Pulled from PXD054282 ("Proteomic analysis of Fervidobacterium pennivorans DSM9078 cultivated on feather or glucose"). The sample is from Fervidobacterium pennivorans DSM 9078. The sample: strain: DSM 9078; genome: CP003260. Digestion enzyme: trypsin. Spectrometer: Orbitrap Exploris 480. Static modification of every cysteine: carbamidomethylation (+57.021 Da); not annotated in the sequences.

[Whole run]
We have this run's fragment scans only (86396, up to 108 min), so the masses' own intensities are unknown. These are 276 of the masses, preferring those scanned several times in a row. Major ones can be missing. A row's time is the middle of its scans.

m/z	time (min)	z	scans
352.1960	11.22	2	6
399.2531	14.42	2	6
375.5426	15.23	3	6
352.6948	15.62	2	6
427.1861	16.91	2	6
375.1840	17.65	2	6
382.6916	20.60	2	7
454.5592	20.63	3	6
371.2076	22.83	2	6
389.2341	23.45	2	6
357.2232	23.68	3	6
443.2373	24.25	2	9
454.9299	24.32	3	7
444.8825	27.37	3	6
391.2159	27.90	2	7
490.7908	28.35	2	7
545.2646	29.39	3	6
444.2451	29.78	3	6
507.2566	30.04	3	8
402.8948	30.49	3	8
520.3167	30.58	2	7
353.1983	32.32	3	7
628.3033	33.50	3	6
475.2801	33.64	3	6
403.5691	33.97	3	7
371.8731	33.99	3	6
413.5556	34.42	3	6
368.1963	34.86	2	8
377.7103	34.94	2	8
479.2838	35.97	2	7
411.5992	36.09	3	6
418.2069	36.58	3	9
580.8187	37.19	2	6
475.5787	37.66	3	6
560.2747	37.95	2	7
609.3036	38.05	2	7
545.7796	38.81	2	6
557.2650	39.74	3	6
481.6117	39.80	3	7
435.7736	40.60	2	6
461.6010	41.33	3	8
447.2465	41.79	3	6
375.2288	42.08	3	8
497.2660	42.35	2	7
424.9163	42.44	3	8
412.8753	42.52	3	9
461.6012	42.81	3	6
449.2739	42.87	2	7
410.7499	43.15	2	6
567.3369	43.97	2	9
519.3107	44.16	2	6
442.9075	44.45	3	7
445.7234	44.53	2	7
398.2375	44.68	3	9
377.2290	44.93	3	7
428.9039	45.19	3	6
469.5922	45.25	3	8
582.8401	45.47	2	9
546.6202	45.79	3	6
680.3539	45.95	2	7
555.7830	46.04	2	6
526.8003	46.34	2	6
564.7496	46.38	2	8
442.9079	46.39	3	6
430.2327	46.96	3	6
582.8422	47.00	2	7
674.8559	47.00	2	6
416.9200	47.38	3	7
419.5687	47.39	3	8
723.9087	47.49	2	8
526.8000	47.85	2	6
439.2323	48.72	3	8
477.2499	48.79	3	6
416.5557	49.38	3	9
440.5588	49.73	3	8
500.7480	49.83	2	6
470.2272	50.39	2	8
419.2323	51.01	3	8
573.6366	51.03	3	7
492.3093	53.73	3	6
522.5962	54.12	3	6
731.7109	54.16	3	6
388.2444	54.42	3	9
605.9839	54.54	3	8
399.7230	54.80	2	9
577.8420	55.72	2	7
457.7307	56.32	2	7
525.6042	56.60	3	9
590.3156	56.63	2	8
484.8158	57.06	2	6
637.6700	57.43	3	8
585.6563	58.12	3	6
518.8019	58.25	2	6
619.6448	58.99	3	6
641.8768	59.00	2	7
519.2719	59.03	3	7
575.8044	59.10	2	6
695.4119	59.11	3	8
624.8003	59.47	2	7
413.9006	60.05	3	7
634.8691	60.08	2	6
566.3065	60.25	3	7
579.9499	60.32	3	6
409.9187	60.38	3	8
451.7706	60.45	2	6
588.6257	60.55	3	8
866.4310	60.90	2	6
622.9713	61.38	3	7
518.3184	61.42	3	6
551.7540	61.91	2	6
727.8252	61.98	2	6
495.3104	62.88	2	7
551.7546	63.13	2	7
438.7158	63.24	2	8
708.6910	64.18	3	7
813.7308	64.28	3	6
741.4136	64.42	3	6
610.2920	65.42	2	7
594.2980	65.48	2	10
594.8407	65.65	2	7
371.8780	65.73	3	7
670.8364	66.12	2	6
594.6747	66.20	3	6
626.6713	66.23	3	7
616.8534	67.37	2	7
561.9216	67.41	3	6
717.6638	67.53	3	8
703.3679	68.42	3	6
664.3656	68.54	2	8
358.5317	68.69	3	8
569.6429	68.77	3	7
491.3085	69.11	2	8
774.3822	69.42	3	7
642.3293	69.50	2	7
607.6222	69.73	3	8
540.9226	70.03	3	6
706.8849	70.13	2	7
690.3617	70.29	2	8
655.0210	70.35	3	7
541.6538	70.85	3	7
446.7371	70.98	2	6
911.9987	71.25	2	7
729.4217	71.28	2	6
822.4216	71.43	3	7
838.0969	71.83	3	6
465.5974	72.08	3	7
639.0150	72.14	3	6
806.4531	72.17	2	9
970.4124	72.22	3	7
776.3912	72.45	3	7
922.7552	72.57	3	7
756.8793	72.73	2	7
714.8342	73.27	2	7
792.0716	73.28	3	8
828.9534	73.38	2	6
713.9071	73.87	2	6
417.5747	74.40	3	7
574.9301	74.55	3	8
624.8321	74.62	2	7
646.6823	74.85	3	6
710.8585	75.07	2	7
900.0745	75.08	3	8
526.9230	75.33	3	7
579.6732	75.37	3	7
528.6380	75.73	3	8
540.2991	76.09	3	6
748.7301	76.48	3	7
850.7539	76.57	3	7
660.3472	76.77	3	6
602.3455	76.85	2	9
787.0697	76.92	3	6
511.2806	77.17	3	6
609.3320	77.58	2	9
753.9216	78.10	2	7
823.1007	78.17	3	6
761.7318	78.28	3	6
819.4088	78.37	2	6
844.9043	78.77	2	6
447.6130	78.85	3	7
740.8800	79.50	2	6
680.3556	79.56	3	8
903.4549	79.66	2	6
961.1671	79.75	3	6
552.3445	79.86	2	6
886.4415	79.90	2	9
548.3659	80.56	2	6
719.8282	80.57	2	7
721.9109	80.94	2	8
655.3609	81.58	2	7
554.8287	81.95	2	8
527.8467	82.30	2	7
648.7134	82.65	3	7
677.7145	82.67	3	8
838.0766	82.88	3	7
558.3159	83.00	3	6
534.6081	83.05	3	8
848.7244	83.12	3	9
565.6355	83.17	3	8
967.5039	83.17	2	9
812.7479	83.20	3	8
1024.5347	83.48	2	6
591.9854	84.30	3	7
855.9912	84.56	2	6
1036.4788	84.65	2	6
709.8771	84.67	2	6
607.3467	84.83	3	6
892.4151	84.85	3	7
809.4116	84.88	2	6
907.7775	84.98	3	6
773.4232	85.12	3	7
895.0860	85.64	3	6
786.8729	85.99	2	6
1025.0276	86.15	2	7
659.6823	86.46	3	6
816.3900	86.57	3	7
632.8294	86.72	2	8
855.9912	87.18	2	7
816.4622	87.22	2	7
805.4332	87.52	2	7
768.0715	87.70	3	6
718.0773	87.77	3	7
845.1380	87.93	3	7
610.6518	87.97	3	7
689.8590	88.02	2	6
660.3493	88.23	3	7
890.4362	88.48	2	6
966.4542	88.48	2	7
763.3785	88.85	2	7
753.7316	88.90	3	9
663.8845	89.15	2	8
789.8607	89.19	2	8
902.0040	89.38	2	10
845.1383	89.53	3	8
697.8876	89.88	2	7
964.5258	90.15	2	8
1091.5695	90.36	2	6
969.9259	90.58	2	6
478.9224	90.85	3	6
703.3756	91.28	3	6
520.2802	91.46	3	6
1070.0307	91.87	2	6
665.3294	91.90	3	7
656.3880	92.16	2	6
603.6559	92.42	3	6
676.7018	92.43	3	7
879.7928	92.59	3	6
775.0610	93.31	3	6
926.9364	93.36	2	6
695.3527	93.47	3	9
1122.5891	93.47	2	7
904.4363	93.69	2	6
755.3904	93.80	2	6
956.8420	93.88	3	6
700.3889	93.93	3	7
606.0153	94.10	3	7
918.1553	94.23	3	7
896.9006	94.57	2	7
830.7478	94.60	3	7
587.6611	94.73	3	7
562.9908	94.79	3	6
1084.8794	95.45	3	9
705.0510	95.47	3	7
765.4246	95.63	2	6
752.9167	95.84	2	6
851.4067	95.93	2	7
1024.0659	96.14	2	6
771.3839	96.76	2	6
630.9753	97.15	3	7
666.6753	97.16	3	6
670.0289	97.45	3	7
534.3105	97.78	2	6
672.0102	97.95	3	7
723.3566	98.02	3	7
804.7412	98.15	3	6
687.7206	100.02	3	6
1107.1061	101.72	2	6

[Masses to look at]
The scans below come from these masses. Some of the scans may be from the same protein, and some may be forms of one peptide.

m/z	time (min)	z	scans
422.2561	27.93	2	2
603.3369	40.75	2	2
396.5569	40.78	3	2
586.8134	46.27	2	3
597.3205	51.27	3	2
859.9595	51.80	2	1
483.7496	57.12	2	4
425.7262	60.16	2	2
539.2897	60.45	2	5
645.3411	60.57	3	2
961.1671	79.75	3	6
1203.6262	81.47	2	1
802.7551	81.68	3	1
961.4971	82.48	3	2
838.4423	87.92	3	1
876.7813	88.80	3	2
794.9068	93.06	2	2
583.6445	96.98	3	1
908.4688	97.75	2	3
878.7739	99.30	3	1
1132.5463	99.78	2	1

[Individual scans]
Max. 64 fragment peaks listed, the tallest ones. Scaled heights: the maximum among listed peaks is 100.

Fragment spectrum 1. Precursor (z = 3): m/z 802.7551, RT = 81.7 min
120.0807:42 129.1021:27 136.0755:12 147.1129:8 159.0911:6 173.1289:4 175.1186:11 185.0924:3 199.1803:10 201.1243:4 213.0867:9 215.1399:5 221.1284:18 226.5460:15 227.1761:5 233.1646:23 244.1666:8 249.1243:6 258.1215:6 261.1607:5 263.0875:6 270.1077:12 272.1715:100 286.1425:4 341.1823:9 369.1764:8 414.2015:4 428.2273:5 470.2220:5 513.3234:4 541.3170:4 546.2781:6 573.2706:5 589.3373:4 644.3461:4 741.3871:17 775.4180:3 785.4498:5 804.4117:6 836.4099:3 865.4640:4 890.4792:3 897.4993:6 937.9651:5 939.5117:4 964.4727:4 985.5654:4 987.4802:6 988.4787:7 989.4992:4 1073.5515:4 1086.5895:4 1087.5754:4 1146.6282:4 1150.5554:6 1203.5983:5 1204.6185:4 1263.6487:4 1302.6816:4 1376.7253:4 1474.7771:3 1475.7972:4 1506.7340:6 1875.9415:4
Assignment: FLPDGVGFVYLNNTKPGLSDPR (low)
Fragment assignments:
- y2, 272.1715
- F immonium, 120.0807
- a2, 233.1646
- y7, 741.3871
- Y immonium, 136.0755
- int(PDG), 270.1077
- y1, 175.1186
- int(PD), 213.0867
- int(PDGV), 369.1764
- b2, 261.1607
- int(PGLSD), 470.2220
- int(PDGVGF), 573.2706
- y20++, 1073.5515
- int(LS), 201.1243
- int(LS-CO), 173.1289
- y6, 644.3461
- int(PD-CO), 185.0924
- y13, 1474.7771

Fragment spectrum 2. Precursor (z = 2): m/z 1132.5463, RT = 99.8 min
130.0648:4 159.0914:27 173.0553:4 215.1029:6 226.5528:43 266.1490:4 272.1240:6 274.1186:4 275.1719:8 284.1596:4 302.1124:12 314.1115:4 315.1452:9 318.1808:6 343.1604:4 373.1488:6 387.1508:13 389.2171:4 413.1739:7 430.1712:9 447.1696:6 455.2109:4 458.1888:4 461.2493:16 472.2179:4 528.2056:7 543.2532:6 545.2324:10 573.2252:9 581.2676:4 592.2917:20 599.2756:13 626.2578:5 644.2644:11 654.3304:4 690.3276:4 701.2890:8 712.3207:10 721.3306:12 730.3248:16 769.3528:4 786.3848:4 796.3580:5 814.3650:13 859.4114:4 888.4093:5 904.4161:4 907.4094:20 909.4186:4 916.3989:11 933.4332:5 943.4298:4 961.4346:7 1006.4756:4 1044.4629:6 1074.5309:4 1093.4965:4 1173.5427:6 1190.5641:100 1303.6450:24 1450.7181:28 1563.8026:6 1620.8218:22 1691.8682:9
Assignment: GDVDWAGLFIPSVWEMWQK (very high)
Fragment assignments:
- y9, 1190.5641
- y11, 1450.7181
- W immonium, 159.0914
- y10, 1303.6450
- y13, 1620.8218
- y6, 907.4094
- y4, 592.2917
- y3, 461.2493
- int(PSVWEM), 730.3248
- b4, 387.1508
- b8, 814.3650
- int(DW), 302.1124
- y5, 721.3306
- b6, 644.2644
- a5, 545.2324
- b5, 573.2252
- int(DWAG), 430.1712
- y14, 1691.8682
- int(WQ), 315.1452
- b7, 701.2890
- y2, 275.1719
- b9, 961.4346
- int(WEM), 447.1696
- int(GLF), 318.1808
- y9-NH3, 1173.5427
- int(DWA), 373.1488
- b3, 272.1240
- int(DV), 215.1029
- y12, 1563.8026
- b8-H2O, 796.3580
- b6-H2O, 626.2578
- y7, 1006.4756
- int(VDWA), 472.2179
- int(PSV), 284.1596
- b10, 1074.5309
- int(PSV-H2O), 266.1490
- int(AGLF), 389.2171
- int(DW-CO), 274.1186
- b2, 173.0553
- b9-H2O, 943.4298
- y8, 1093.4965

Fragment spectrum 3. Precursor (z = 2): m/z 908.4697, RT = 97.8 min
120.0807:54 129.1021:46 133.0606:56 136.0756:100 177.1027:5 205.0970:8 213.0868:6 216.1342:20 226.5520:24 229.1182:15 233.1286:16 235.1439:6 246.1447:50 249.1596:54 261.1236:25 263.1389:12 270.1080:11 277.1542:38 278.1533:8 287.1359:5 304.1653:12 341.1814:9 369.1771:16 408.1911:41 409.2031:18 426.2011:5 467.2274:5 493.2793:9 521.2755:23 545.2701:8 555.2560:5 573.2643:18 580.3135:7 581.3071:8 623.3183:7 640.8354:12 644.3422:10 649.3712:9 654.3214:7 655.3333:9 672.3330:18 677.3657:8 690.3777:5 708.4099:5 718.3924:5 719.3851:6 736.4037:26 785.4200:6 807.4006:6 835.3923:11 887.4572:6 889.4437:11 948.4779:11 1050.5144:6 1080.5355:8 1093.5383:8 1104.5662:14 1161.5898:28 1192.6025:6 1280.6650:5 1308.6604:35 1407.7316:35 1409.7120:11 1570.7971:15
Assignment: SKPYFLPDGVGFVYLN (very high)
Fragment assignments:
- Y immonium, 136.0756
- y1, 133.0606
- F immonium, 120.0807
- int(YL-CO), 249.1596
- y2, 246.1447
- int(PYF), 408.1911
- int(YL), 277.1542
- b13, 1407.7316
- b12, 1308.6604
- b11, 1161.5898
- b6, 736.4037
- int(PY), 261.1236
- int(PYFL), 521.2755
- b2, 216.1342
- y3, 409.2031
- int(PDGVGF), 573.2643
- int(PY-CO), 233.1286
- int(PDGV), 369.1771
- b14, 1570.7971
- y2-NH3, 229.1182
- b10, 1104.5662
- int(VY), 263.1389
- int(VGF), 304.1653
- int(PDG), 270.1080
- b8, 948.4779
- y10, 1080.5355
- b11++, 581.3071
- int(GF), 205.0970
- b5, 623.3183
- int(PD), 213.0868
- int(VY-CO), 235.1439
- b6-NH3, 719.3851
- int(GF-CO), 177.1027
- a6, 708.4099
- int(PDGVG), 426.2011
- a12, 1280.6650
- int(GFVY), 467.2274
- b6-H2O, 718.3924

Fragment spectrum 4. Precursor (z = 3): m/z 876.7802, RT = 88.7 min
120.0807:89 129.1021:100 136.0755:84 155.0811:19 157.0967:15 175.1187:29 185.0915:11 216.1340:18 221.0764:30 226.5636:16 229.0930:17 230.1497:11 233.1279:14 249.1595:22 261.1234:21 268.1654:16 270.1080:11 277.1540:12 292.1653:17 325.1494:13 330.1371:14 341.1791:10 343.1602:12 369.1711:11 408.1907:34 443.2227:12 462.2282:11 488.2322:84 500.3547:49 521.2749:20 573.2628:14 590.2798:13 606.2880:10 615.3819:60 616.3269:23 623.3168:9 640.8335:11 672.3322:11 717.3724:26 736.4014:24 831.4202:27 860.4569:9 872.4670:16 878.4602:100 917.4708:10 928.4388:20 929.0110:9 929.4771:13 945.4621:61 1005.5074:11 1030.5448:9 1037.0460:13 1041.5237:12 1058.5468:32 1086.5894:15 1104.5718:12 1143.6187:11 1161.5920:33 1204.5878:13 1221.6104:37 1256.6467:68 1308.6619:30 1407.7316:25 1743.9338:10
Compared with scan 3, this peptide measures about 812.39 Da heavier. Shared peaks include that scan's b2, b5, b6, b10, b11, b12 and b13. Shifted by that mass: scan 3's y1 to 945.4621 (y9 here), y2 to 1058.5468 (y10 here), y3 to 1221.6104 (y11 here).
Assignment: SKPYFLPDGVGFVYLNNTKPGLSD (very high)
Fragment assignments:
- F immonium, 120.0807
- Y immonium, 136.0755
- y5, 488.2322
- y9, 945.4621
- y11, 1221.6104
- int(PYF), 408.1907
- b11, 1161.5920
- y10, 1058.5468
- y2, 221.0764
- b12, 1308.6619
- y8, 831.4202
- y7, 717.3724
- b13, 1407.7316
- b6, 736.4014
- y6, 616.3269
- int(YL-CO), 249.1595
- int(PY), 261.1234
- int(PYFL), 521.2749
- y9-NH3, 928.4388
- int(PG), 155.0811
- b2, 216.1340
- int(NN), 229.0930
- int(PGL), 268.1654
- b3++, 157.0967
- int(PY-CO), 233.1279
- int(PDGVGF), 573.2628
- y11-NH3, 1204.5878
- b10, 1104.5718
- int(LNNT), 443.2227
- y10-NH3, 1041.5237
- int(YL), 277.1540
- int(PDG), 270.1080
- int(TK), 230.1497
- b9, 1005.5074
- b5-NH3, 606.2880
- b5, 623.3168

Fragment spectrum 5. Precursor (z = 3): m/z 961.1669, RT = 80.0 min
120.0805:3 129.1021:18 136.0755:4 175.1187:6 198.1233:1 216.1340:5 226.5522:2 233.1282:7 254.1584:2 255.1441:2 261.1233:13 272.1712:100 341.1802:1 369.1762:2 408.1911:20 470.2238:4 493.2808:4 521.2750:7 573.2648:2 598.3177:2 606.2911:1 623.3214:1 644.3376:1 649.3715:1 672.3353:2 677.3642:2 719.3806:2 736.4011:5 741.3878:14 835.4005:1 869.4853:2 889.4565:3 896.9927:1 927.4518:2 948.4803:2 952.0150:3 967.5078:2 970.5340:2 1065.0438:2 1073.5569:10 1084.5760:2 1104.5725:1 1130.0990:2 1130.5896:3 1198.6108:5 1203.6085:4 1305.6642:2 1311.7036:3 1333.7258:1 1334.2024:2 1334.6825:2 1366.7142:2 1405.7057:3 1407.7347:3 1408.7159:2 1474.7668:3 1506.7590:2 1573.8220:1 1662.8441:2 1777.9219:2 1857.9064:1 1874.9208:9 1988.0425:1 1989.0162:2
Against scan 4, the neutral mass is about 253.16 Da heavier. The peaks in common include scan 4's b2, b5, b6, b10 and b13. Shifted by that mass: scan 4's y5 to 741.3878 (y7 here), y6 to 869.4853 (y8 here), y7 to 970.5340 (y9 here), y8 to 1084.5760 (y10 here), y9 to 1198.6108 (y11 here).
Assignment: SKPYFLPDGVGFVYLNNTKPGLSDPR (very high)
Fragment assignments:
- y2, 272.1712
- int(PYF), 408.1911
- y7, 741.3878
- int(PY), 261.1233
- y20++, 1073.5569
- int(PYFL), 521.2750
- int(PY-CO), 233.1282
- y1, 175.1187
- y11, 1198.6108
- b2, 216.1340
- b6, 736.4011
- int(PGLSD), 470.2238
- y22++, 1203.6085
- Y immonium, 136.0755
- y13, 1474.7668
- F immonium, 120.0805
- y16++, 889.4565
- b13, 1407.7347
- y12, 1311.7036
- b24++, 1305.6642
- y2-NH3, 255.1441
- b8, 948.4803
- y8, 869.4853
- y16, 1777.9219
- y20-NH3++, 1065.0438
- y2-H2O, 254.1584
- y18++, 967.5078
- y21++, 1130.0990
- y10, 1084.5760
- y9, 970.5340
- int(PDGVGF), 573.2648
- b6-NH3, 719.3806
- int(PDGV), 369.1762
- y14, 1573.8220
- b5-NH3, 606.2911
- b5, 623.3214
- b2-H2O, 198.1233
- y6, 644.3376
- b10, 1104.5725

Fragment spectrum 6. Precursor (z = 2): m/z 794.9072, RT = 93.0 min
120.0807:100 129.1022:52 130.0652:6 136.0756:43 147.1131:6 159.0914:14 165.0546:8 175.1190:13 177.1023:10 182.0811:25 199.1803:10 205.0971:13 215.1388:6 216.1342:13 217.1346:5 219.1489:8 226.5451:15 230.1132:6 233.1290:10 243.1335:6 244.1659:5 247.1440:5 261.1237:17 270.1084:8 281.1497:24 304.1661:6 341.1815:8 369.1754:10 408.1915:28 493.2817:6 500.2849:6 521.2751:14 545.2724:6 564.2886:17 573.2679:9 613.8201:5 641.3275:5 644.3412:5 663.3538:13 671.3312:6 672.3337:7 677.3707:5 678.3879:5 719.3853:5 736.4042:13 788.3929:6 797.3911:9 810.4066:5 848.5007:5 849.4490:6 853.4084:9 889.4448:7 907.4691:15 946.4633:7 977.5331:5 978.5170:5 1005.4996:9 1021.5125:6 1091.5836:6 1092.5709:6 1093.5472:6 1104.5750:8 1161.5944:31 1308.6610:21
Against scan 3, this peptide measures about 227.12 Da lighter. Shared peaks include that scan's b2, b6, b10, b11 and b12. Moved by the same mass: that scan's y3 to 182.0811 (y1 here), y10 to 853.4084 (y8 here).
Assignment: SKPYFLPDGVGFVY (very high)
Fragment assignments:
- F immonium, 120.0807
- Y immonium, 136.0756
- b11, 1161.5944
- int(PYF), 408.1915
- y1, 182.0811
- y2, 281.1497
- b12, 1308.6610
- int(PYFL), 521.2751
- b6, 736.4042
- b2, 216.1342
- int(PDGV), 369.1754
- int(PDGVGF), 573.2679
- b9, 1005.4996
- y8, 853.4084
- int(PDG), 270.1084
- b10, 1104.5750
- int(VGF), 304.1661
- y6, 641.3275

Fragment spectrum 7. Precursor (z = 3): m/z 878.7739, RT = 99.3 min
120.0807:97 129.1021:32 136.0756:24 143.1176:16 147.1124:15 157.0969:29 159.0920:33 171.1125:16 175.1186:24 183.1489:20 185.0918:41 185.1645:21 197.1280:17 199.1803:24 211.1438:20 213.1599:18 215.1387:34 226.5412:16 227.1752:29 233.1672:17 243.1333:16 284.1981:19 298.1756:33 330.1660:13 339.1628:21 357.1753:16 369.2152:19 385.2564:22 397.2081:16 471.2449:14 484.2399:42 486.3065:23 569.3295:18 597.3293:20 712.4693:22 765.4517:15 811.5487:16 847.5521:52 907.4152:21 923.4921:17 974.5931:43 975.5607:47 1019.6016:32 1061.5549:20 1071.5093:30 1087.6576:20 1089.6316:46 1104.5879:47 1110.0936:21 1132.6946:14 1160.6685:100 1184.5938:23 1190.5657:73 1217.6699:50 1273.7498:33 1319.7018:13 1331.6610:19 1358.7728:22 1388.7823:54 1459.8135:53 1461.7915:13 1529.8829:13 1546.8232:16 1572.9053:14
Relative to scan 2, the neutral mass is about 370.22 Da heavier. Recurring here: that scan's y6 and y9. Shifted by that mass: that scan's b7 to 1071.5093 (b10 here), b8 to 1184.5938 (b11 here), b9 to 1331.6610 (b12 here).
Assignment: IEKGDVDWAGLFIPSVWEMWQK (moderate)
Fragment assignments:
- F immonium, 120.0807
- y9, 1190.5657
- a2, 215.1387
- int(IPS), 298.1756
- W immonium, 159.0920
- y1-H2O, 129.1021
- b10, 1071.5093
- b11, 1184.5938
- y6, 907.4152
- b12, 1331.6610
- b2, 243.1333
- y1, 147.1124

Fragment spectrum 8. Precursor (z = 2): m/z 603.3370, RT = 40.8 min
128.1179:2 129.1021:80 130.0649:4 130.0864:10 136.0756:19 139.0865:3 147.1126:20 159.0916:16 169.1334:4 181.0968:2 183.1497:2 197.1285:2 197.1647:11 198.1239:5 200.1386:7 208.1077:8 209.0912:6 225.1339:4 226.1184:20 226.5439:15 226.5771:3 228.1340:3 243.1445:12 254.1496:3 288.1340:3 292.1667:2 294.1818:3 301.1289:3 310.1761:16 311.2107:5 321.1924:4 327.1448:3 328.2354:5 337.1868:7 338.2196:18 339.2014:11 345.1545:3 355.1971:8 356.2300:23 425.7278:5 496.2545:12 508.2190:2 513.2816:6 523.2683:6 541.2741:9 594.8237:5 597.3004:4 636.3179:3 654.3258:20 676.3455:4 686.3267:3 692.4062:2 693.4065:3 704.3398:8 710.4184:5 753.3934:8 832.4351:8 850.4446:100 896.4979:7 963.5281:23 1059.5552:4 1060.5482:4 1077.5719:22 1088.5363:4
Assignment: KNLPVGTWYK (very high)
Fragment assignments:
- y7, 850.4446
- y1-H2O, 129.1021
- y8, 963.5281
- b3, 356.2300
- y9, 1077.5719
- b2-NH3, 226.1184
- y5, 654.3258
- y1, 147.1126
- Y immonium, 136.0756
- b3-H2O, 338.2196
- W immonium, 159.0916
- y2, 310.1761
- b2, 243.1445
- y3, 496.2545
- b3-NH3, 339.2014
- y1-NH3, 130.0864
- int(PVGTW), 541.2741
- int(PVGTWY), 704.3398
- y7-H2O, 832.4351
- y6, 753.3934
- int(PVGT), 355.1971
- b8, 896.4979
- int(NL-CO), 200.1386
- a3, 328.2354
- b7, 710.4184
- y7++, 425.7278
- precursor-NH3++, 594.8237
- y4, 597.3004
- y9-NH3, 1060.5482
- int(PV-CO), 169.1334
- b2-H2O, 225.1339
- b9, 1059.5552
- int(GTW), 345.1545
- y5-H2O, 636.3179
- int(PVG), 254.1496
- int(GTW-H2O), 327.1448
- int(NL), 228.1340
- int(TW), 288.1340
- y2-H2O, 292.1667
- int(PV), 197.1285
- b7-H2O, 692.4062
- int(GTWY), 508.2190

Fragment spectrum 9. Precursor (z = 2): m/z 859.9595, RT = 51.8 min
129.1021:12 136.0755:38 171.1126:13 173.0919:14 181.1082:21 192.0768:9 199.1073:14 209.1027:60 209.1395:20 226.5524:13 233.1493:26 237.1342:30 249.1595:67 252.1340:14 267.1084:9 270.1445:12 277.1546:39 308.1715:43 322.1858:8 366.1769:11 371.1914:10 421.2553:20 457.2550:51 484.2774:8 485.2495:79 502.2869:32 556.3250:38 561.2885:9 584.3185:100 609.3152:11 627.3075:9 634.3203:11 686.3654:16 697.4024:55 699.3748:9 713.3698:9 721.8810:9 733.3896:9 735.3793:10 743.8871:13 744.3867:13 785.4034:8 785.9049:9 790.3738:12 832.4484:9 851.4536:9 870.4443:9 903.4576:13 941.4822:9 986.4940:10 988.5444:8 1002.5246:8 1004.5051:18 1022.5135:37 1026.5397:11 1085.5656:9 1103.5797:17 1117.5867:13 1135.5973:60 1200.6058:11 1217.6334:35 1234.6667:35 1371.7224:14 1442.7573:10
Assignment: YIAHVIYKDNPTATL (very high)
Fragment assignments:
- b5, 584.3185
- b4, 485.2495
- a2, 249.1595
- y10, 1135.5973
- int(AH), 209.1027
- b6, 697.4024
- a4, 457.2550
- int(AHV), 308.1715
- b2, 277.1546
- a5, 556.3250
- Y immonium, 136.0755
- y9, 1022.5135
- b10, 1217.6334
- y11, 1234.6667
- y5, 502.2869
- int(HV), 237.1342
- y2, 233.1493
- int(AH-CO), 181.1082
- int(IAHV), 421.2553
- int(HV-CO), 209.1395
- y9-H2O, 1004.5051
- b9, 1103.5797
- y12++, 686.3654
- int(PT), 199.1073
- int(TA), 173.0919
- int(PTA-H2O), 252.1340
- y12, 1371.7224
- int(PT-CO), 171.1126
- y10-H2O, 1117.5867
- b13++ isotope, 744.3867
- b13++, 743.8871
- int(PTA), 270.1445
- b10-NH3, 1200.6058
- b10++, 609.3152
- int(PTAT), 371.1914
- y13, 1442.7573
- b13-NH3++, 735.3793
- y13++, 721.8810
- b14-NH3++, 785.9049
- y13-NH3++, 713.3698
- b14-H2O++, 785.4034
- y5-H2O, 484.2774
- int(IAH), 322.1858

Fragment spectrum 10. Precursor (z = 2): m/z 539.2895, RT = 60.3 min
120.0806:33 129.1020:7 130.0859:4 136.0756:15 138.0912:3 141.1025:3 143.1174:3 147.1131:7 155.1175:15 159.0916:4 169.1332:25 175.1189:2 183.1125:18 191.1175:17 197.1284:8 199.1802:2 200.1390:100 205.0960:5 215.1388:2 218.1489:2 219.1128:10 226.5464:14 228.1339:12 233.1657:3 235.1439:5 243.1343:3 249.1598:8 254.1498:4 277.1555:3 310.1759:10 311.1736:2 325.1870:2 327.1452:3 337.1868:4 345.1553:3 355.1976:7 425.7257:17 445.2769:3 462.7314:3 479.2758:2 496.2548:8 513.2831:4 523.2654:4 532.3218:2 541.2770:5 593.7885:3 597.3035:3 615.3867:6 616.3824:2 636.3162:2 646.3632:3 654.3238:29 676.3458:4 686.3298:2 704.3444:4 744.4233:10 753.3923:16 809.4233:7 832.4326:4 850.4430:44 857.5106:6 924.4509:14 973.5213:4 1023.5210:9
Against scan 8, this peptide measures about 128.10 Da lighter. Shared peaks include that scan's y1, y2, y3, y4, y5, y6, y7 and y7++. Shifted by that mass: that scan's b3 to 228.1339 (b2 here).
Assignment: NLPVGTWYK (very high)
Fragment assignments:
- a2, 200.1390
- y7, 850.4430
- y5, 654.3238
- int(PV-CO), 169.1332
- y7++, 425.7257
- y6, 753.3923
- Y immonium, 136.0756
- b2, 228.1339
- y2, 310.1759
- y3, 496.2548
- int(PV), 197.1284
- y1, 147.1131
- int(PVGT), 355.1976
- y1-H2O, 129.1020
- int(PVGTW), 541.2770
- W immonium, 159.0916
- int(PVG), 254.1498
- int(PVGTWY), 704.3444
- y1-NH3, 130.0859
- y7-H2O, 832.4326
- int(GTW), 345.1553
- int(GTW-H2O), 327.1452
- y4, 597.3035
- y5-H2O, 636.3162
- b3, 325.1870
Likely co-fragmented peptide: FGIIYVDYNTQKR [z=3] - y1 175.1189, b2 205.0960, y4 532.3218, y5 646.3632, y6 809.4233, y7 924.4509, y8 1023.5210

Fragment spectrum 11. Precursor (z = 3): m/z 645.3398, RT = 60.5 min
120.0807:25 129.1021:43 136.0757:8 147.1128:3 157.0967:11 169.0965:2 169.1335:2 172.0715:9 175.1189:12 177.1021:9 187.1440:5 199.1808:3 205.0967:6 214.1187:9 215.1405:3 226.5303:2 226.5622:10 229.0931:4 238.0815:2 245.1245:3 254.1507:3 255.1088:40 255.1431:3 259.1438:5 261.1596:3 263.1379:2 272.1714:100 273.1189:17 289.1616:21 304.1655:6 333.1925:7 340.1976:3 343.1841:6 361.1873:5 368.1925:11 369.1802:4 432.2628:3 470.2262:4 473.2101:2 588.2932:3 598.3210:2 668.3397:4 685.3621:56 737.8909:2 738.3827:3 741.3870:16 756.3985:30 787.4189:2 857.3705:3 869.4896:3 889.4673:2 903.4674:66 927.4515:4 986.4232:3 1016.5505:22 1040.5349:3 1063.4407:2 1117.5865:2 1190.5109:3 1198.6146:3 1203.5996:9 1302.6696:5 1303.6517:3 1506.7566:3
Compared with scan 5, the neutral mass is about 947.48 Da lighter. Recurring here: that scan's y1, y2, y7, y8, y11 and y16++. Moved by the same mass: that scan's b10 to 157.0967 (b2 here).
Assignment: GVGFVYLNNTKPGLSDPR (very high)
Fragment assignments:
- y2, 272.1714
- a2, 129.1021
- F immonium, 120.0807
- y7, 741.3870
- y1, 175.1189
- b2, 157.0967
- b3, 214.1187
- Y immonium, 136.0757
- a4, 333.1925
- int(VGF), 304.1655
- b4, 361.1873
- int(PGLSD), 470.2262
- y8, 869.4896
- y11, 1198.6146
- y2-NH3, 255.1431
- y13++, 737.8909
- y16++, 889.4673
- y14++, 787.4189

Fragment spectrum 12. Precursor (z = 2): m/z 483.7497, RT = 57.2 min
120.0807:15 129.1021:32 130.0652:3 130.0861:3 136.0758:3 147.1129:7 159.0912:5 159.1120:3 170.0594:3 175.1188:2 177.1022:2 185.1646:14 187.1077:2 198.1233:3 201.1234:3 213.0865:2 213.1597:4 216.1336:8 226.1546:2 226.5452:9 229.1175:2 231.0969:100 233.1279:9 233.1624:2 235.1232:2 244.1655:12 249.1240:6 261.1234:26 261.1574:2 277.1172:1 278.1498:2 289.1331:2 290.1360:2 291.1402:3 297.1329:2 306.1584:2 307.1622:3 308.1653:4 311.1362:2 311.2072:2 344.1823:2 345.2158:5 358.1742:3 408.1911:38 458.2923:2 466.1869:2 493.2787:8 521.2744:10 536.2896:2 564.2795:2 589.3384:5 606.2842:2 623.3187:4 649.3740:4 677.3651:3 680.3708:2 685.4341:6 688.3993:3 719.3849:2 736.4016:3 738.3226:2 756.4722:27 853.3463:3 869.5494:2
Assignment: no reliable match

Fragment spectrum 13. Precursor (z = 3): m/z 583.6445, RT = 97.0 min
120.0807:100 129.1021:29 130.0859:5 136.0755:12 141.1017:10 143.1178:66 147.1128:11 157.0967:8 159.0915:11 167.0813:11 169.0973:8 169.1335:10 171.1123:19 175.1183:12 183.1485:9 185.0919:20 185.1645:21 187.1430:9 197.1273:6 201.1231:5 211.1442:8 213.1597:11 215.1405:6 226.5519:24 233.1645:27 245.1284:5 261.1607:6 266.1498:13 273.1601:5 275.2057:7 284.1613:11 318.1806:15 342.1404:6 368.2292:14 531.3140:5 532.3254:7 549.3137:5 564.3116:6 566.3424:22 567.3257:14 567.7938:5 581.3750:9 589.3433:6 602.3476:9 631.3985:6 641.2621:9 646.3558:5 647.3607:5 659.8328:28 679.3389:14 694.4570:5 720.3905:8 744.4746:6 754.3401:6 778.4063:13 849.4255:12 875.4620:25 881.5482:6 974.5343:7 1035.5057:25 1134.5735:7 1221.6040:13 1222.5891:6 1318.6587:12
Assignment: GLFIPSVWEMWQKK (very high)
Fragment assignments:
- F immonium, 120.0807
- a2, 143.1178
- y1-H2O, 129.1021
- y10++, 659.8328
- int(LF-CO), 233.1645
- y7, 1035.5057
- int(PS), 185.0919
- b2, 171.1123
- b3, 318.1806
- int(PSV-H2O), 266.1498
- y9, 1221.6040
- y10, 1318.6587
- y6, 849.4255
- y1, 147.1128
- int(PS-H2O), 167.0813
- W immonium, 159.0915
- int(PSV), 284.1613
- int(IP-CO), 183.1485
- int(IP), 211.1442
- int(PS-CO), 157.0967
- y5, 720.3905
- y8, 1134.5735
- y2, 275.2057
- int(LF), 261.1607
- y4, 589.3433
- y1-NH3, 130.0859
- y8++, 567.7938

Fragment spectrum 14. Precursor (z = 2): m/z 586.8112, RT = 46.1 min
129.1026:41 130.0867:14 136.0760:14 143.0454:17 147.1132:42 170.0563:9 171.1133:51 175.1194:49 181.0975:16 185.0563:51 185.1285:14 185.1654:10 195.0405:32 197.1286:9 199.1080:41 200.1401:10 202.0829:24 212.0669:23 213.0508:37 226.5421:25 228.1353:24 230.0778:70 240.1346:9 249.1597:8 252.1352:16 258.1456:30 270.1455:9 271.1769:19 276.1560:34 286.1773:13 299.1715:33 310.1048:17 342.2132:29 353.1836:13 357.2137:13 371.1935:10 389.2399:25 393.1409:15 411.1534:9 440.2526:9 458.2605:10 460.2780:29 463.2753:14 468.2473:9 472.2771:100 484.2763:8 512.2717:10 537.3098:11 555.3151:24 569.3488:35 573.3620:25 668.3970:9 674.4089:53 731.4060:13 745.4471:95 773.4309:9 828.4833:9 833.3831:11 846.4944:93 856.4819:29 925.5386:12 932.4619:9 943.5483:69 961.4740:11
Assignment: DNPTATLAIEK (very high)
Fragment assignments:
- y9++, 472.2771
- y7, 745.4471
- y8, 846.4944
- b2, 230.0778
- y9, 943.5483
- y6, 674.4089
- int(PT-CO), 171.1133
- y1, 147.1132
- int(PT), 199.1080
- y1-H2O, 129.1026
- b2-NH3, 213.0508
- y2, 276.1560
- y2-H2O, 258.1456
- y4, 460.2780
- y5, 573.3620
- y3, 389.2399
- int(PTATLA), 555.3151
- a2, 202.0829
- b2-H2O, 212.0669
- b3-NH3, 310.1048
- int(PTA-H2O), 252.1352
- int(PT-H2O), 181.0975
- int(LA), 185.1285
- y1-NH3, 130.0867
- y9-H2O++, 463.2753
- int(ATL), 286.1773
- int(ATLA), 357.2137
- y9-H2O, 925.5386
- int(PTAT), 371.1935
- y8-H2O, 828.4833
- int(PTA), 270.1455
- b4-NH3, 411.1534
- int(PTATL), 484.2763

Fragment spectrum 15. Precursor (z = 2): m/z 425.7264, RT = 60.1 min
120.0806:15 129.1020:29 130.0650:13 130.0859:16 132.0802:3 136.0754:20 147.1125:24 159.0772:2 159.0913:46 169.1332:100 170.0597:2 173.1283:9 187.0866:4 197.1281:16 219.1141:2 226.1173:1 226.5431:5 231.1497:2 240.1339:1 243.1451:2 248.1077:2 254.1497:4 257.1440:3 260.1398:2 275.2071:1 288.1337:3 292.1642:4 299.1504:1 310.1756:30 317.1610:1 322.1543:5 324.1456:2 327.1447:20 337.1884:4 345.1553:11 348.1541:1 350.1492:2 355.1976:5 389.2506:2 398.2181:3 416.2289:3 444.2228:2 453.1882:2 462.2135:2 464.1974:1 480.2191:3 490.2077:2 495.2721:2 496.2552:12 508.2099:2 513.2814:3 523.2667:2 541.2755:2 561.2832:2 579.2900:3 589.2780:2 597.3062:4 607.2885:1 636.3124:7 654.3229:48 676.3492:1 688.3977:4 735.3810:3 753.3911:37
Relative to scan 10, this peptide measures about 227.13 Da lighter. Recurring here: that scan's y1, y2, y3, y4, y5 and y6.
Assignment: PVGTWYK (very high)
Fragment assignments:
- a2, 169.1332
- y5, 654.3229
- W immonium, 159.0913
- y6, 753.3911
- y2, 310.1756
- y1-H2O, 129.1020
- y1, 147.1125
- int(GTW-H2O), 327.1447
- Y immonium, 136.0754
- b2, 197.1281
- y1-NH3, 130.0859
- y3, 496.2552
- int(GTW), 345.1553
- y5-H2O, 636.3124
- int(WY-CO), 322.1543
- b4, 355.1976
- y4, 597.3062
- y2-H2O, 292.1642
- b4-H2O, 337.1884
- b3, 254.1497
- a5, 513.2814
- int(TW), 288.1337
- y6-H2O, 735.3810
- y4-H2O, 579.2900
- b5-H2O, 523.2667
- int(WY), 350.1492
- int(TW-CO), 260.1398
- int(VGTW), 444.2228
- int(GT), 159.0772
- b5, 541.2755

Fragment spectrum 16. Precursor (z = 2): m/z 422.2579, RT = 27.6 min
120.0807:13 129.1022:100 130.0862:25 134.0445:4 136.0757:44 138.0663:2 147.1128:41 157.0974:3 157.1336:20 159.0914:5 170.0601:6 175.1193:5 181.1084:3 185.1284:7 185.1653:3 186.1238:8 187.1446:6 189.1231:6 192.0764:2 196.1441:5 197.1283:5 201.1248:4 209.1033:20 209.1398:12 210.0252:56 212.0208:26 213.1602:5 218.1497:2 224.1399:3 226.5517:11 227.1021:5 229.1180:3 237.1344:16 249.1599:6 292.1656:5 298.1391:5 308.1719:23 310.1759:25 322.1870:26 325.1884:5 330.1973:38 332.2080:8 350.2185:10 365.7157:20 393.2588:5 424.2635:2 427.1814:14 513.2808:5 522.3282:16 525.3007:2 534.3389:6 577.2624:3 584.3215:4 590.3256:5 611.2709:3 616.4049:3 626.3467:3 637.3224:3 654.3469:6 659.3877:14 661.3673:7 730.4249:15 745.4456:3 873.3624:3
Assignment: IAHVIYK (high)
Fragment assignments:
- y1-H2O, 129.1022
- Y immonium, 136.0757
- y1, 147.1128
- y5++, 330.1973
- b3, 322.1870
- y1-NH3, 130.0862
- y2, 310.1759
- int(AHV), 308.1719
- y6++, 365.7157
- a2, 157.1336
- y4, 522.3282
- y6, 730.4249
- y5, 659.3877
- int(HVI), 350.2185
- b2, 185.1284
- b5, 534.3389
- int(HVIY), 513.2808
- y2-H2O, 292.1656

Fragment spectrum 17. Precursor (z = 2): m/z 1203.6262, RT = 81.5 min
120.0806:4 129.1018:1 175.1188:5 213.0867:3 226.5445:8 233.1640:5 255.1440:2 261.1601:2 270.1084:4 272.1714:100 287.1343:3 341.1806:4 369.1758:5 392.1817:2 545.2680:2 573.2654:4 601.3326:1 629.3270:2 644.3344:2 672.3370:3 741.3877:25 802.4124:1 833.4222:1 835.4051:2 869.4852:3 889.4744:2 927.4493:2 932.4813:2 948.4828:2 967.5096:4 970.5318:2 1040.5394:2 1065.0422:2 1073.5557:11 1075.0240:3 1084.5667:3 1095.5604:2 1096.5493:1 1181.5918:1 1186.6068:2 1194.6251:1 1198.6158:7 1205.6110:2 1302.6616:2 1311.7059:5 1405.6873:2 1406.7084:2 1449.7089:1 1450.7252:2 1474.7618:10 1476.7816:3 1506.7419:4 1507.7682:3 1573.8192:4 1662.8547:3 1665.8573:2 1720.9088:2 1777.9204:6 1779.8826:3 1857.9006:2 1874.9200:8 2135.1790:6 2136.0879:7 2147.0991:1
Against scan 11, this peptide measures about 472.24 Da heavier. The peaks in common include that scan's y1, y2, y7, y8, y11 and y16++. Moved by the same mass: that scan's b2 to 629.3270 (b6 here), b4 to 833.4222 (b8 here).
Assignment: FLPDGVGFVYLNNTKPGLSDPR (very high)
Fragment assignments:
- y2, 272.1714
- y7, 741.3877
- y20++, 1073.5557
- y13, 1474.7618
- y11, 1198.6158
- y16, 1777.9204
- int(PDGV), 369.1758
- y1, 175.1188
- a2, 233.1640
- y12, 1311.7059
- int(PDG), 270.1084
- y14, 1573.8192
- y18++, 967.5096
- F immonium, 120.0806
- int(PDGVGF), 573.2654
- y8, 869.4852
- y10, 1084.5667
- int(PD), 213.0867
- b2, 261.1601
- y6, 644.3344
- b9, 932.4813
- y9, 970.5318
- b6, 629.3270
- y20-NH3++, 1065.0422
- y15, 1720.9088
- y2-NH3, 255.1440
- b10, 1095.5604
- y16++, 889.4744
- b15, 1665.8573
- a6, 601.3326
- b8, 833.4222
- precursor-H2O++, 1194.6251
- y11-NH3, 1181.5918

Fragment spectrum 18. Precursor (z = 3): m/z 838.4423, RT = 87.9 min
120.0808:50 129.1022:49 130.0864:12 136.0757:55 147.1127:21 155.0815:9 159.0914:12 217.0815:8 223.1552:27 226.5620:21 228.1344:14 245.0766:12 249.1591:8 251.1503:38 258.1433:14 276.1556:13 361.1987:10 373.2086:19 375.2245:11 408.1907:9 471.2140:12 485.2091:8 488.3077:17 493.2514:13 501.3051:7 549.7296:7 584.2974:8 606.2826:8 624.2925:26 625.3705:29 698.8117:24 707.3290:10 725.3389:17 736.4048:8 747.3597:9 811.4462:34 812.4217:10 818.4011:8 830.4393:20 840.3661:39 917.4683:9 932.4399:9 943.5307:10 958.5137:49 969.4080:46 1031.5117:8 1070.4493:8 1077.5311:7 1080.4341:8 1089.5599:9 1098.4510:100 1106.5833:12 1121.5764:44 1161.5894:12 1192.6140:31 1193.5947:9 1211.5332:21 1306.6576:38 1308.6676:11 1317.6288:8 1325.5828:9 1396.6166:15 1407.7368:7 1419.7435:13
Against scan 4, this peptide measures about 115.01 Da lighter. Shared peaks include scan 4's b6, b11, b12 and b13. Shifted by that mass: scan 4's y5 to 373.2086 (y4 here), y6 to 501.3051 (y5 here), y9 to 830.4393 (y8 here), y10 to 943.5307 (y9 here), y11 to 1106.5833 (y10 here).
Assignment: SKPYFLPDGVGFVYLNNTKPGLS (high)
Fragment assignments:
- Y immonium, 136.0757
- F immonium, 120.0808
- y8, 830.4393
- y4, 373.2086
- y3-H2O, 258.1433
- y3, 276.1556
- y10, 1106.5833
- b11, 1161.5894
- b12, 1308.6676
- y8-H2O, 812.4217
- y9, 943.5307
- y10-NH3, 1089.5599
- int(PYF), 408.1907
- b6, 736.4048
- y5, 501.3051
- b13, 1407.7368

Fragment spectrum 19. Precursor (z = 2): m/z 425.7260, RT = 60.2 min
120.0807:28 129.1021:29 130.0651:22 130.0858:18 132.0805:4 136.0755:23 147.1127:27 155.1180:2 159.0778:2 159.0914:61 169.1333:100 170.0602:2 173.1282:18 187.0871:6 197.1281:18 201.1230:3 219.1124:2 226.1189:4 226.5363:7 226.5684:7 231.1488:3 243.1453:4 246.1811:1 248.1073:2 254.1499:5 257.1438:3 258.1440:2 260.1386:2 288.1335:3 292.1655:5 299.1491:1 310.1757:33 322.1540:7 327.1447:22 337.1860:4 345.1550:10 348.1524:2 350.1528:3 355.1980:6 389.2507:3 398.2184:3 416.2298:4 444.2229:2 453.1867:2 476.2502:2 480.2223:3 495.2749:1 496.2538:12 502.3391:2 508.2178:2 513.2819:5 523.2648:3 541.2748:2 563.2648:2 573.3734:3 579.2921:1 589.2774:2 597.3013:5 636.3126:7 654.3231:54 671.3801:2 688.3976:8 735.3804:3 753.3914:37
The same precursor as scan 15 and at about the same time. The peaks in common include that scan's b4, b5, y1, y2, y3, y4, y5 and y6.
Assignment: PVGTWYK (very high)
Fragment assignments:
- a2, 169.1333
- W immonium, 159.0914
- y5, 654.3231
- y6, 753.3914
- y2, 310.1757
- y1-H2O, 129.1021
- y1, 147.1127
- Y immonium, 136.0755
- int(GTW-H2O), 327.1447
- b2, 197.1281
- y1-NH3, 130.0858
- y3, 496.2538
- int(GTW), 345.1550
- y5-H2O, 636.3126
- b4, 355.1980
- a5, 513.2819
- y4, 597.3013
- y2-H2O, 292.1655
- b3, 254.1499
- b4-H2O, 337.1860
- b5-H2O, 523.2648
- int(TW), 288.1335
- y6-H2O, 735.3804
- int(VGTW), 444.2229
- int(GTWY), 508.2178
- b5, 541.2748
- int(TW-CO), 260.1386
- int(GT), 159.0778
- int(VGT), 258.1440
- y4-H2O, 579.2921

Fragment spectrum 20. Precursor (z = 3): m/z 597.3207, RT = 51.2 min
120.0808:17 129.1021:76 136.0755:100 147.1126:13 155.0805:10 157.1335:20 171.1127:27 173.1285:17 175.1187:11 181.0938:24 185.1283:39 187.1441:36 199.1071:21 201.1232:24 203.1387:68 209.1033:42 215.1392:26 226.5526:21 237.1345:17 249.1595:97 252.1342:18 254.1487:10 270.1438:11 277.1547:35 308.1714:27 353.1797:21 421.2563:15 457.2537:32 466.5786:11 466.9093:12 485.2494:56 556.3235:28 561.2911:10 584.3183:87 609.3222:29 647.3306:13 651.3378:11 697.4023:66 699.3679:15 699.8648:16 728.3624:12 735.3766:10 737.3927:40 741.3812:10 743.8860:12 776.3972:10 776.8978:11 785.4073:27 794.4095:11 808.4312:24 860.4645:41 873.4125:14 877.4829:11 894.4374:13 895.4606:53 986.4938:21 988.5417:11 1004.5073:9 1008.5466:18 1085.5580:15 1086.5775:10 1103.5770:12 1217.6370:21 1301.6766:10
Against scan 9, the neutral mass is about 71.04 Da heavier. Recurring here: that scan's b2, b4, b5, b6, b9, b10, b10++ and b13++.
Assignment: YIAHVIYKDNPTATLA (very high)
Fragment assignments:
- Y immonium, 136.0755
- a2, 249.1595
- b5, 584.3183
- y2, 203.1387
- b6, 697.4023
- b4, 485.2494
- int(AH), 209.1033
- b7, 860.4645
- y2-H2O, 185.1283
- int(TL-CO), 187.1441
- b2, 277.1547
- a4, 457.2537
- b10++, 609.3222
- a5, 556.3235
- b14-H2O++, 785.4073
- int(AHV), 308.1714
- int(PT-CO), 171.1127
- int(TL), 215.1392
- b10, 1217.6370
- int(PT), 199.1071
- int(PTA-H2O), 252.1342
- int(HV), 237.1345
- b12-H2O++ isotope, 699.8648
- int(IAHV), 421.2563
- b12-H2O++, 699.3679
- b13++, 743.8860
- b9, 1103.5770
- b14++, 794.4095
- int(PTA), 270.1438
- b13-NH3++, 735.3766

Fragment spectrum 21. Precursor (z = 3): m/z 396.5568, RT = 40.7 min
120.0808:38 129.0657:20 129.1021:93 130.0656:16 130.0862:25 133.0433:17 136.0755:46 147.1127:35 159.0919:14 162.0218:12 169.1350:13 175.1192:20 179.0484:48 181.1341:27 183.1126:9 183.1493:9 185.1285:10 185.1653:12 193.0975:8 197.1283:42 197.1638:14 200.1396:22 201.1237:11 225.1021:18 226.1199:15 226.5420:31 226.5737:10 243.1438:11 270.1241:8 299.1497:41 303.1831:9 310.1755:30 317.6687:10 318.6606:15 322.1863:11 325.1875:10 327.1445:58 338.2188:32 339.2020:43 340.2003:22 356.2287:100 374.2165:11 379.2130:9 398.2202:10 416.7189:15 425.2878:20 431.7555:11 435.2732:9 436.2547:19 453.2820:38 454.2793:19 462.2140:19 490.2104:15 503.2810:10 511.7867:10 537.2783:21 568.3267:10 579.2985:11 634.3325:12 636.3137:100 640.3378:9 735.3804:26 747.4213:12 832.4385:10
Compared with scan 8, the neutral mass is about 18.01 Da lighter. The peaks in common include that scan's b2, b3, y1 and y2. Shifted by that mass, divided by the ion's charge: that scan's y5 to 636.3137, y6 to 735.3804, y7 to 832.4385, y7++ to 416.7189.
Assignment: KNLPVGT(-18.01)WYK (high)
Fragment assignments:
- b3, 356.2287
- y5, 636.3137
- y1-H2O, 129.1021
- int(GT(-18.01)W), 327.1445
- Y immonium, 136.0755
- b3-NH3, 339.2020
- int(PV), 197.1283
- b4, 453.2820
- y1, 147.1127
- b3-H2O, 338.2188
- y2, 310.1755
- y6, 735.3804
- y1-NH3, 130.0862
- a4, 425.2878
- b4-NH3, 436.2547
- y5++, 318.6606
- y7++, 416.7189
- b2-NH3, 226.1199
- int(GT(-18.01)WY), 490.2104
- W immonium, 159.0919
- int(PV-CO), 169.1350
- b2, 243.1438
- int(NLP), 325.1875
- y7, 832.4385
- b4-H2O, 435.2732
- int(T(-18.01)W), 270.1241

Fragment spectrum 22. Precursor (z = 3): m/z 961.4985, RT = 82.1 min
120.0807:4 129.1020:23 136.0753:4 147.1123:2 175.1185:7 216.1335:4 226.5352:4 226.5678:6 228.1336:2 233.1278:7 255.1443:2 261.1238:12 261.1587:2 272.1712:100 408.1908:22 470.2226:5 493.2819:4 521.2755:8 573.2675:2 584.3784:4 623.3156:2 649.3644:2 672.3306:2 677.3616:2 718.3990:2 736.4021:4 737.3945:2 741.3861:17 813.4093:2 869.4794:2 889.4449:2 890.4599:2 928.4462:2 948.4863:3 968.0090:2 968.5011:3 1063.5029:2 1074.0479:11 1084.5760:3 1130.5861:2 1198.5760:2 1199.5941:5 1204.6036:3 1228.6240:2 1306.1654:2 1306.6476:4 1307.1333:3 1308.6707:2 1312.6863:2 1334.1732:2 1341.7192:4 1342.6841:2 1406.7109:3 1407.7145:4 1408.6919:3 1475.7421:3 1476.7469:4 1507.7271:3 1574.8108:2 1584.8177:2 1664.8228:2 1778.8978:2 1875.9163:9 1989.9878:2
Relative to scan 5, this peptide measures about 0.99 Da heavier. The peaks in common include scan 5's b6, b8, b13, y1, y2, y7, y8 and y10. Moved by the same mass, divided by the ion's charge: scan 5's b24++ to 1306.1654, y11 to 1199.5941, y12 to 1312.6863, y13 to 1475.7421, y14 to 1574.8108.
Assignment: SKPYFLPDGVGFVYLN(+0.98)NTKPGLSDPR (high)
Fragment assignments:
- y2, 272.1712
- int(PYF), 408.1908
- y7, 741.3861
- int(PY), 261.1238
- y20++, 1074.0479
- int(PYFL), 521.2755
- y1, 175.1185
- int(PY-CO), 233.1278
- int(PGLSD), 470.2226
- y11, 1199.5941
- b6, 736.4021
- Y immonium, 136.0753
- b2, 216.1335
- F immonium, 120.0807
- b13, 1407.7145
- y13 isotope, 1476.7469
- y13, 1475.7421
- y10, 1084.5760
- b8, 948.4863
- b24++, 1306.1654
- int(PDGVGF), 573.2675
- y12, 1312.6863
- b6-H2O, 718.3990
- int(FL), 261.1587
- y21++, 1130.5861
- y18++, 968.0090
- y24++, 1334.1732
- b5, 623.3156
- y16, 1778.8978
- y8, 869.4794
- y14, 1574.8108
- b12, 1308.6707
- y2-NH3, 255.1443

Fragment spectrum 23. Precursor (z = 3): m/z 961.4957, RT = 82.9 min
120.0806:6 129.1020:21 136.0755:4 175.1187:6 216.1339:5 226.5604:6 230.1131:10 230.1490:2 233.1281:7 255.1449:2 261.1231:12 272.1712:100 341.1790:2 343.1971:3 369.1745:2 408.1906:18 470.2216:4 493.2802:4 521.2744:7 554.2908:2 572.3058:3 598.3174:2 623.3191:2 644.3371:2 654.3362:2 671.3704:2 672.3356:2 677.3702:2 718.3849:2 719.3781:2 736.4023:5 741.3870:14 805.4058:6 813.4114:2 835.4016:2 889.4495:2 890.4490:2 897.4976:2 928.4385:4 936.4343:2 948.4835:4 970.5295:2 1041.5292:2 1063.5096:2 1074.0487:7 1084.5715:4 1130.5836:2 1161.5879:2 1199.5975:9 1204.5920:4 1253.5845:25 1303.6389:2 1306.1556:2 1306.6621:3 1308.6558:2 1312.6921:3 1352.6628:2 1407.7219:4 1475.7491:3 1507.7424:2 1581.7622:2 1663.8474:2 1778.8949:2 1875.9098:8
The same precursor as scan 22. The peaks in common include scan 22's y7, y10, y11, y12, y13, y16, y20++ and y21++.
Assignment: SKPYFLPDGVGFVYLN(+0.98)NTKPGLSDPR (high)
Fragment assignments:
- y2, 272.1712
- int(PYF), 408.1906
- y7, 741.3870
- int(PY), 261.1231
- b4-NH3++, 230.1131
- y11, 1199.5975
- y20++, 1074.0487
- int(PYFL), 521.2744
- int(PY-CO), 233.1281
- F immonium, 120.0806
- y1, 175.1187
- b2, 216.1339
- b6, 736.4023
- y10, 1084.5715
- b8, 948.4835
- int(PGLSD), 470.2216
- Y immonium, 136.0755
- b13, 1407.7219
- b24++ isotope, 1306.6621
- y12, 1312.6921
- y13, 1475.7491
- y9, 970.5295
- y2-NH3, 255.1449
- b12, 1308.6558
- b24++, 1306.1556
- int(TK), 230.1490
- y6, 644.3371
- int(PDGV), 369.1745
- y21++, 1130.5836
- b6-NH3, 719.3781
- y16, 1778.8949
- b11, 1161.5879
- b6-H2O, 718.3849
- b5, 623.3191

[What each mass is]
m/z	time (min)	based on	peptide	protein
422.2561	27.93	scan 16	IAHVIYK	ABC-type dipeptide transport system, periplasmic component (H9UAK6)
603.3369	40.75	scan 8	KNLPVGTWYK	ABC-type dipeptide transport system, periplasmic component (H9UAK6)
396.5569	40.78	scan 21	KNLPVGT(-18.01)WYK	ABC-type dipeptide transport system, periplasmic component (H9UAK6)
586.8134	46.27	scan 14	DNPTATLAIEK	ABC-type dipeptide transport system, periplasmic component (H9UAK6)
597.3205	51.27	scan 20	YIAHVIYKDNPTATLA	ABC-type dipeptide transport system, periplasmic component (H9UAK6)
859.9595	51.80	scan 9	YIAHVIYKDNPTATL	ABC-type dipeptide transport system, periplasmic component (H9UAK6)
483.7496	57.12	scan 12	unlabelled	-
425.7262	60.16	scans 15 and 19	PVGTWYK	ABC-type dipeptide transport system, periplasmic component (H9UAK6)
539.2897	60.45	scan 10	NLPVGTWYK	ABC-type dipeptide transport system, periplasmic component (H9UAK6)
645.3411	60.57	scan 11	GVGFVYLNNTKPGLSDPR	ABC-type dipeptide transport system, periplasmic component (H9UAK6)
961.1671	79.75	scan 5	SKPYFLPDGVGFVYLNNTKPGLSDPR	ABC-type dipeptide transport system, periplasmic component (H9UAK6)
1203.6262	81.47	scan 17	FLPDGVGFVYLNNTKPGLSDPR	ABC-type dipeptide transport system, periplasmic component (H9UAK6)
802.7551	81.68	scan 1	FLPDGVGFVYLNNTKPGLSDPR (uncertain)	ABC-type dipeptide transport system, periplasmic component (H9UAK6), if the peptide is right
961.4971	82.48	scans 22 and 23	SKPYFLPDGVGFVYLN(+0.98)NTKPGLSDPR	ABC-type dipeptide transport system, periplasmic component (H9UAK6)
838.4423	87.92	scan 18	SKPYFLPDGVGFVYLNNTKPGLS	ABC-type dipeptide transport system, periplasmic component (H9UAK6)
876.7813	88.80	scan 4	SKPYFLPDGVGFVYLNNTKPGLSD	ABC-type dipeptide transport system, periplasmic component (H9UAK6)
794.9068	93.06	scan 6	SKPYFLPDGVGFVY	ABC-type dipeptide transport system, periplasmic component (H9UAK6)
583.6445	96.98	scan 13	GLFIPSVWEMWQKK	ABC-type dipeptide transport system, periplasmic component (H9UAK6)
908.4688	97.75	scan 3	SKPYFLPDGVGFVYLN	ABC-type dipeptide transport system, periplasmic component (H9UAK6)
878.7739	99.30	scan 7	IEKGDVDWAGLFIPSVWEMWQK (uncertain)	ABC-type dipeptide transport system, periplasmic component (H9UAK6), if the peptide is right
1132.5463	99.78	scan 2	GDVDWAGLFIPSVWEMWQK	ABC-type dipeptide transport system, periplasmic component (H9UAK6)

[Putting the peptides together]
- Scans 2, 3, 4, 5, 6, 8, 9, 10, 11, 13, 14, 15, 16, 17, 18, 19, 20, 21, 22 and 23: 16 peptides of ABC-type dipeptide transport system, periplasmic component (Ferpe_0409, H9UAK6). These scans cover residues 228-301 of its 604 residues. Scans 1 and 7 may belong here too.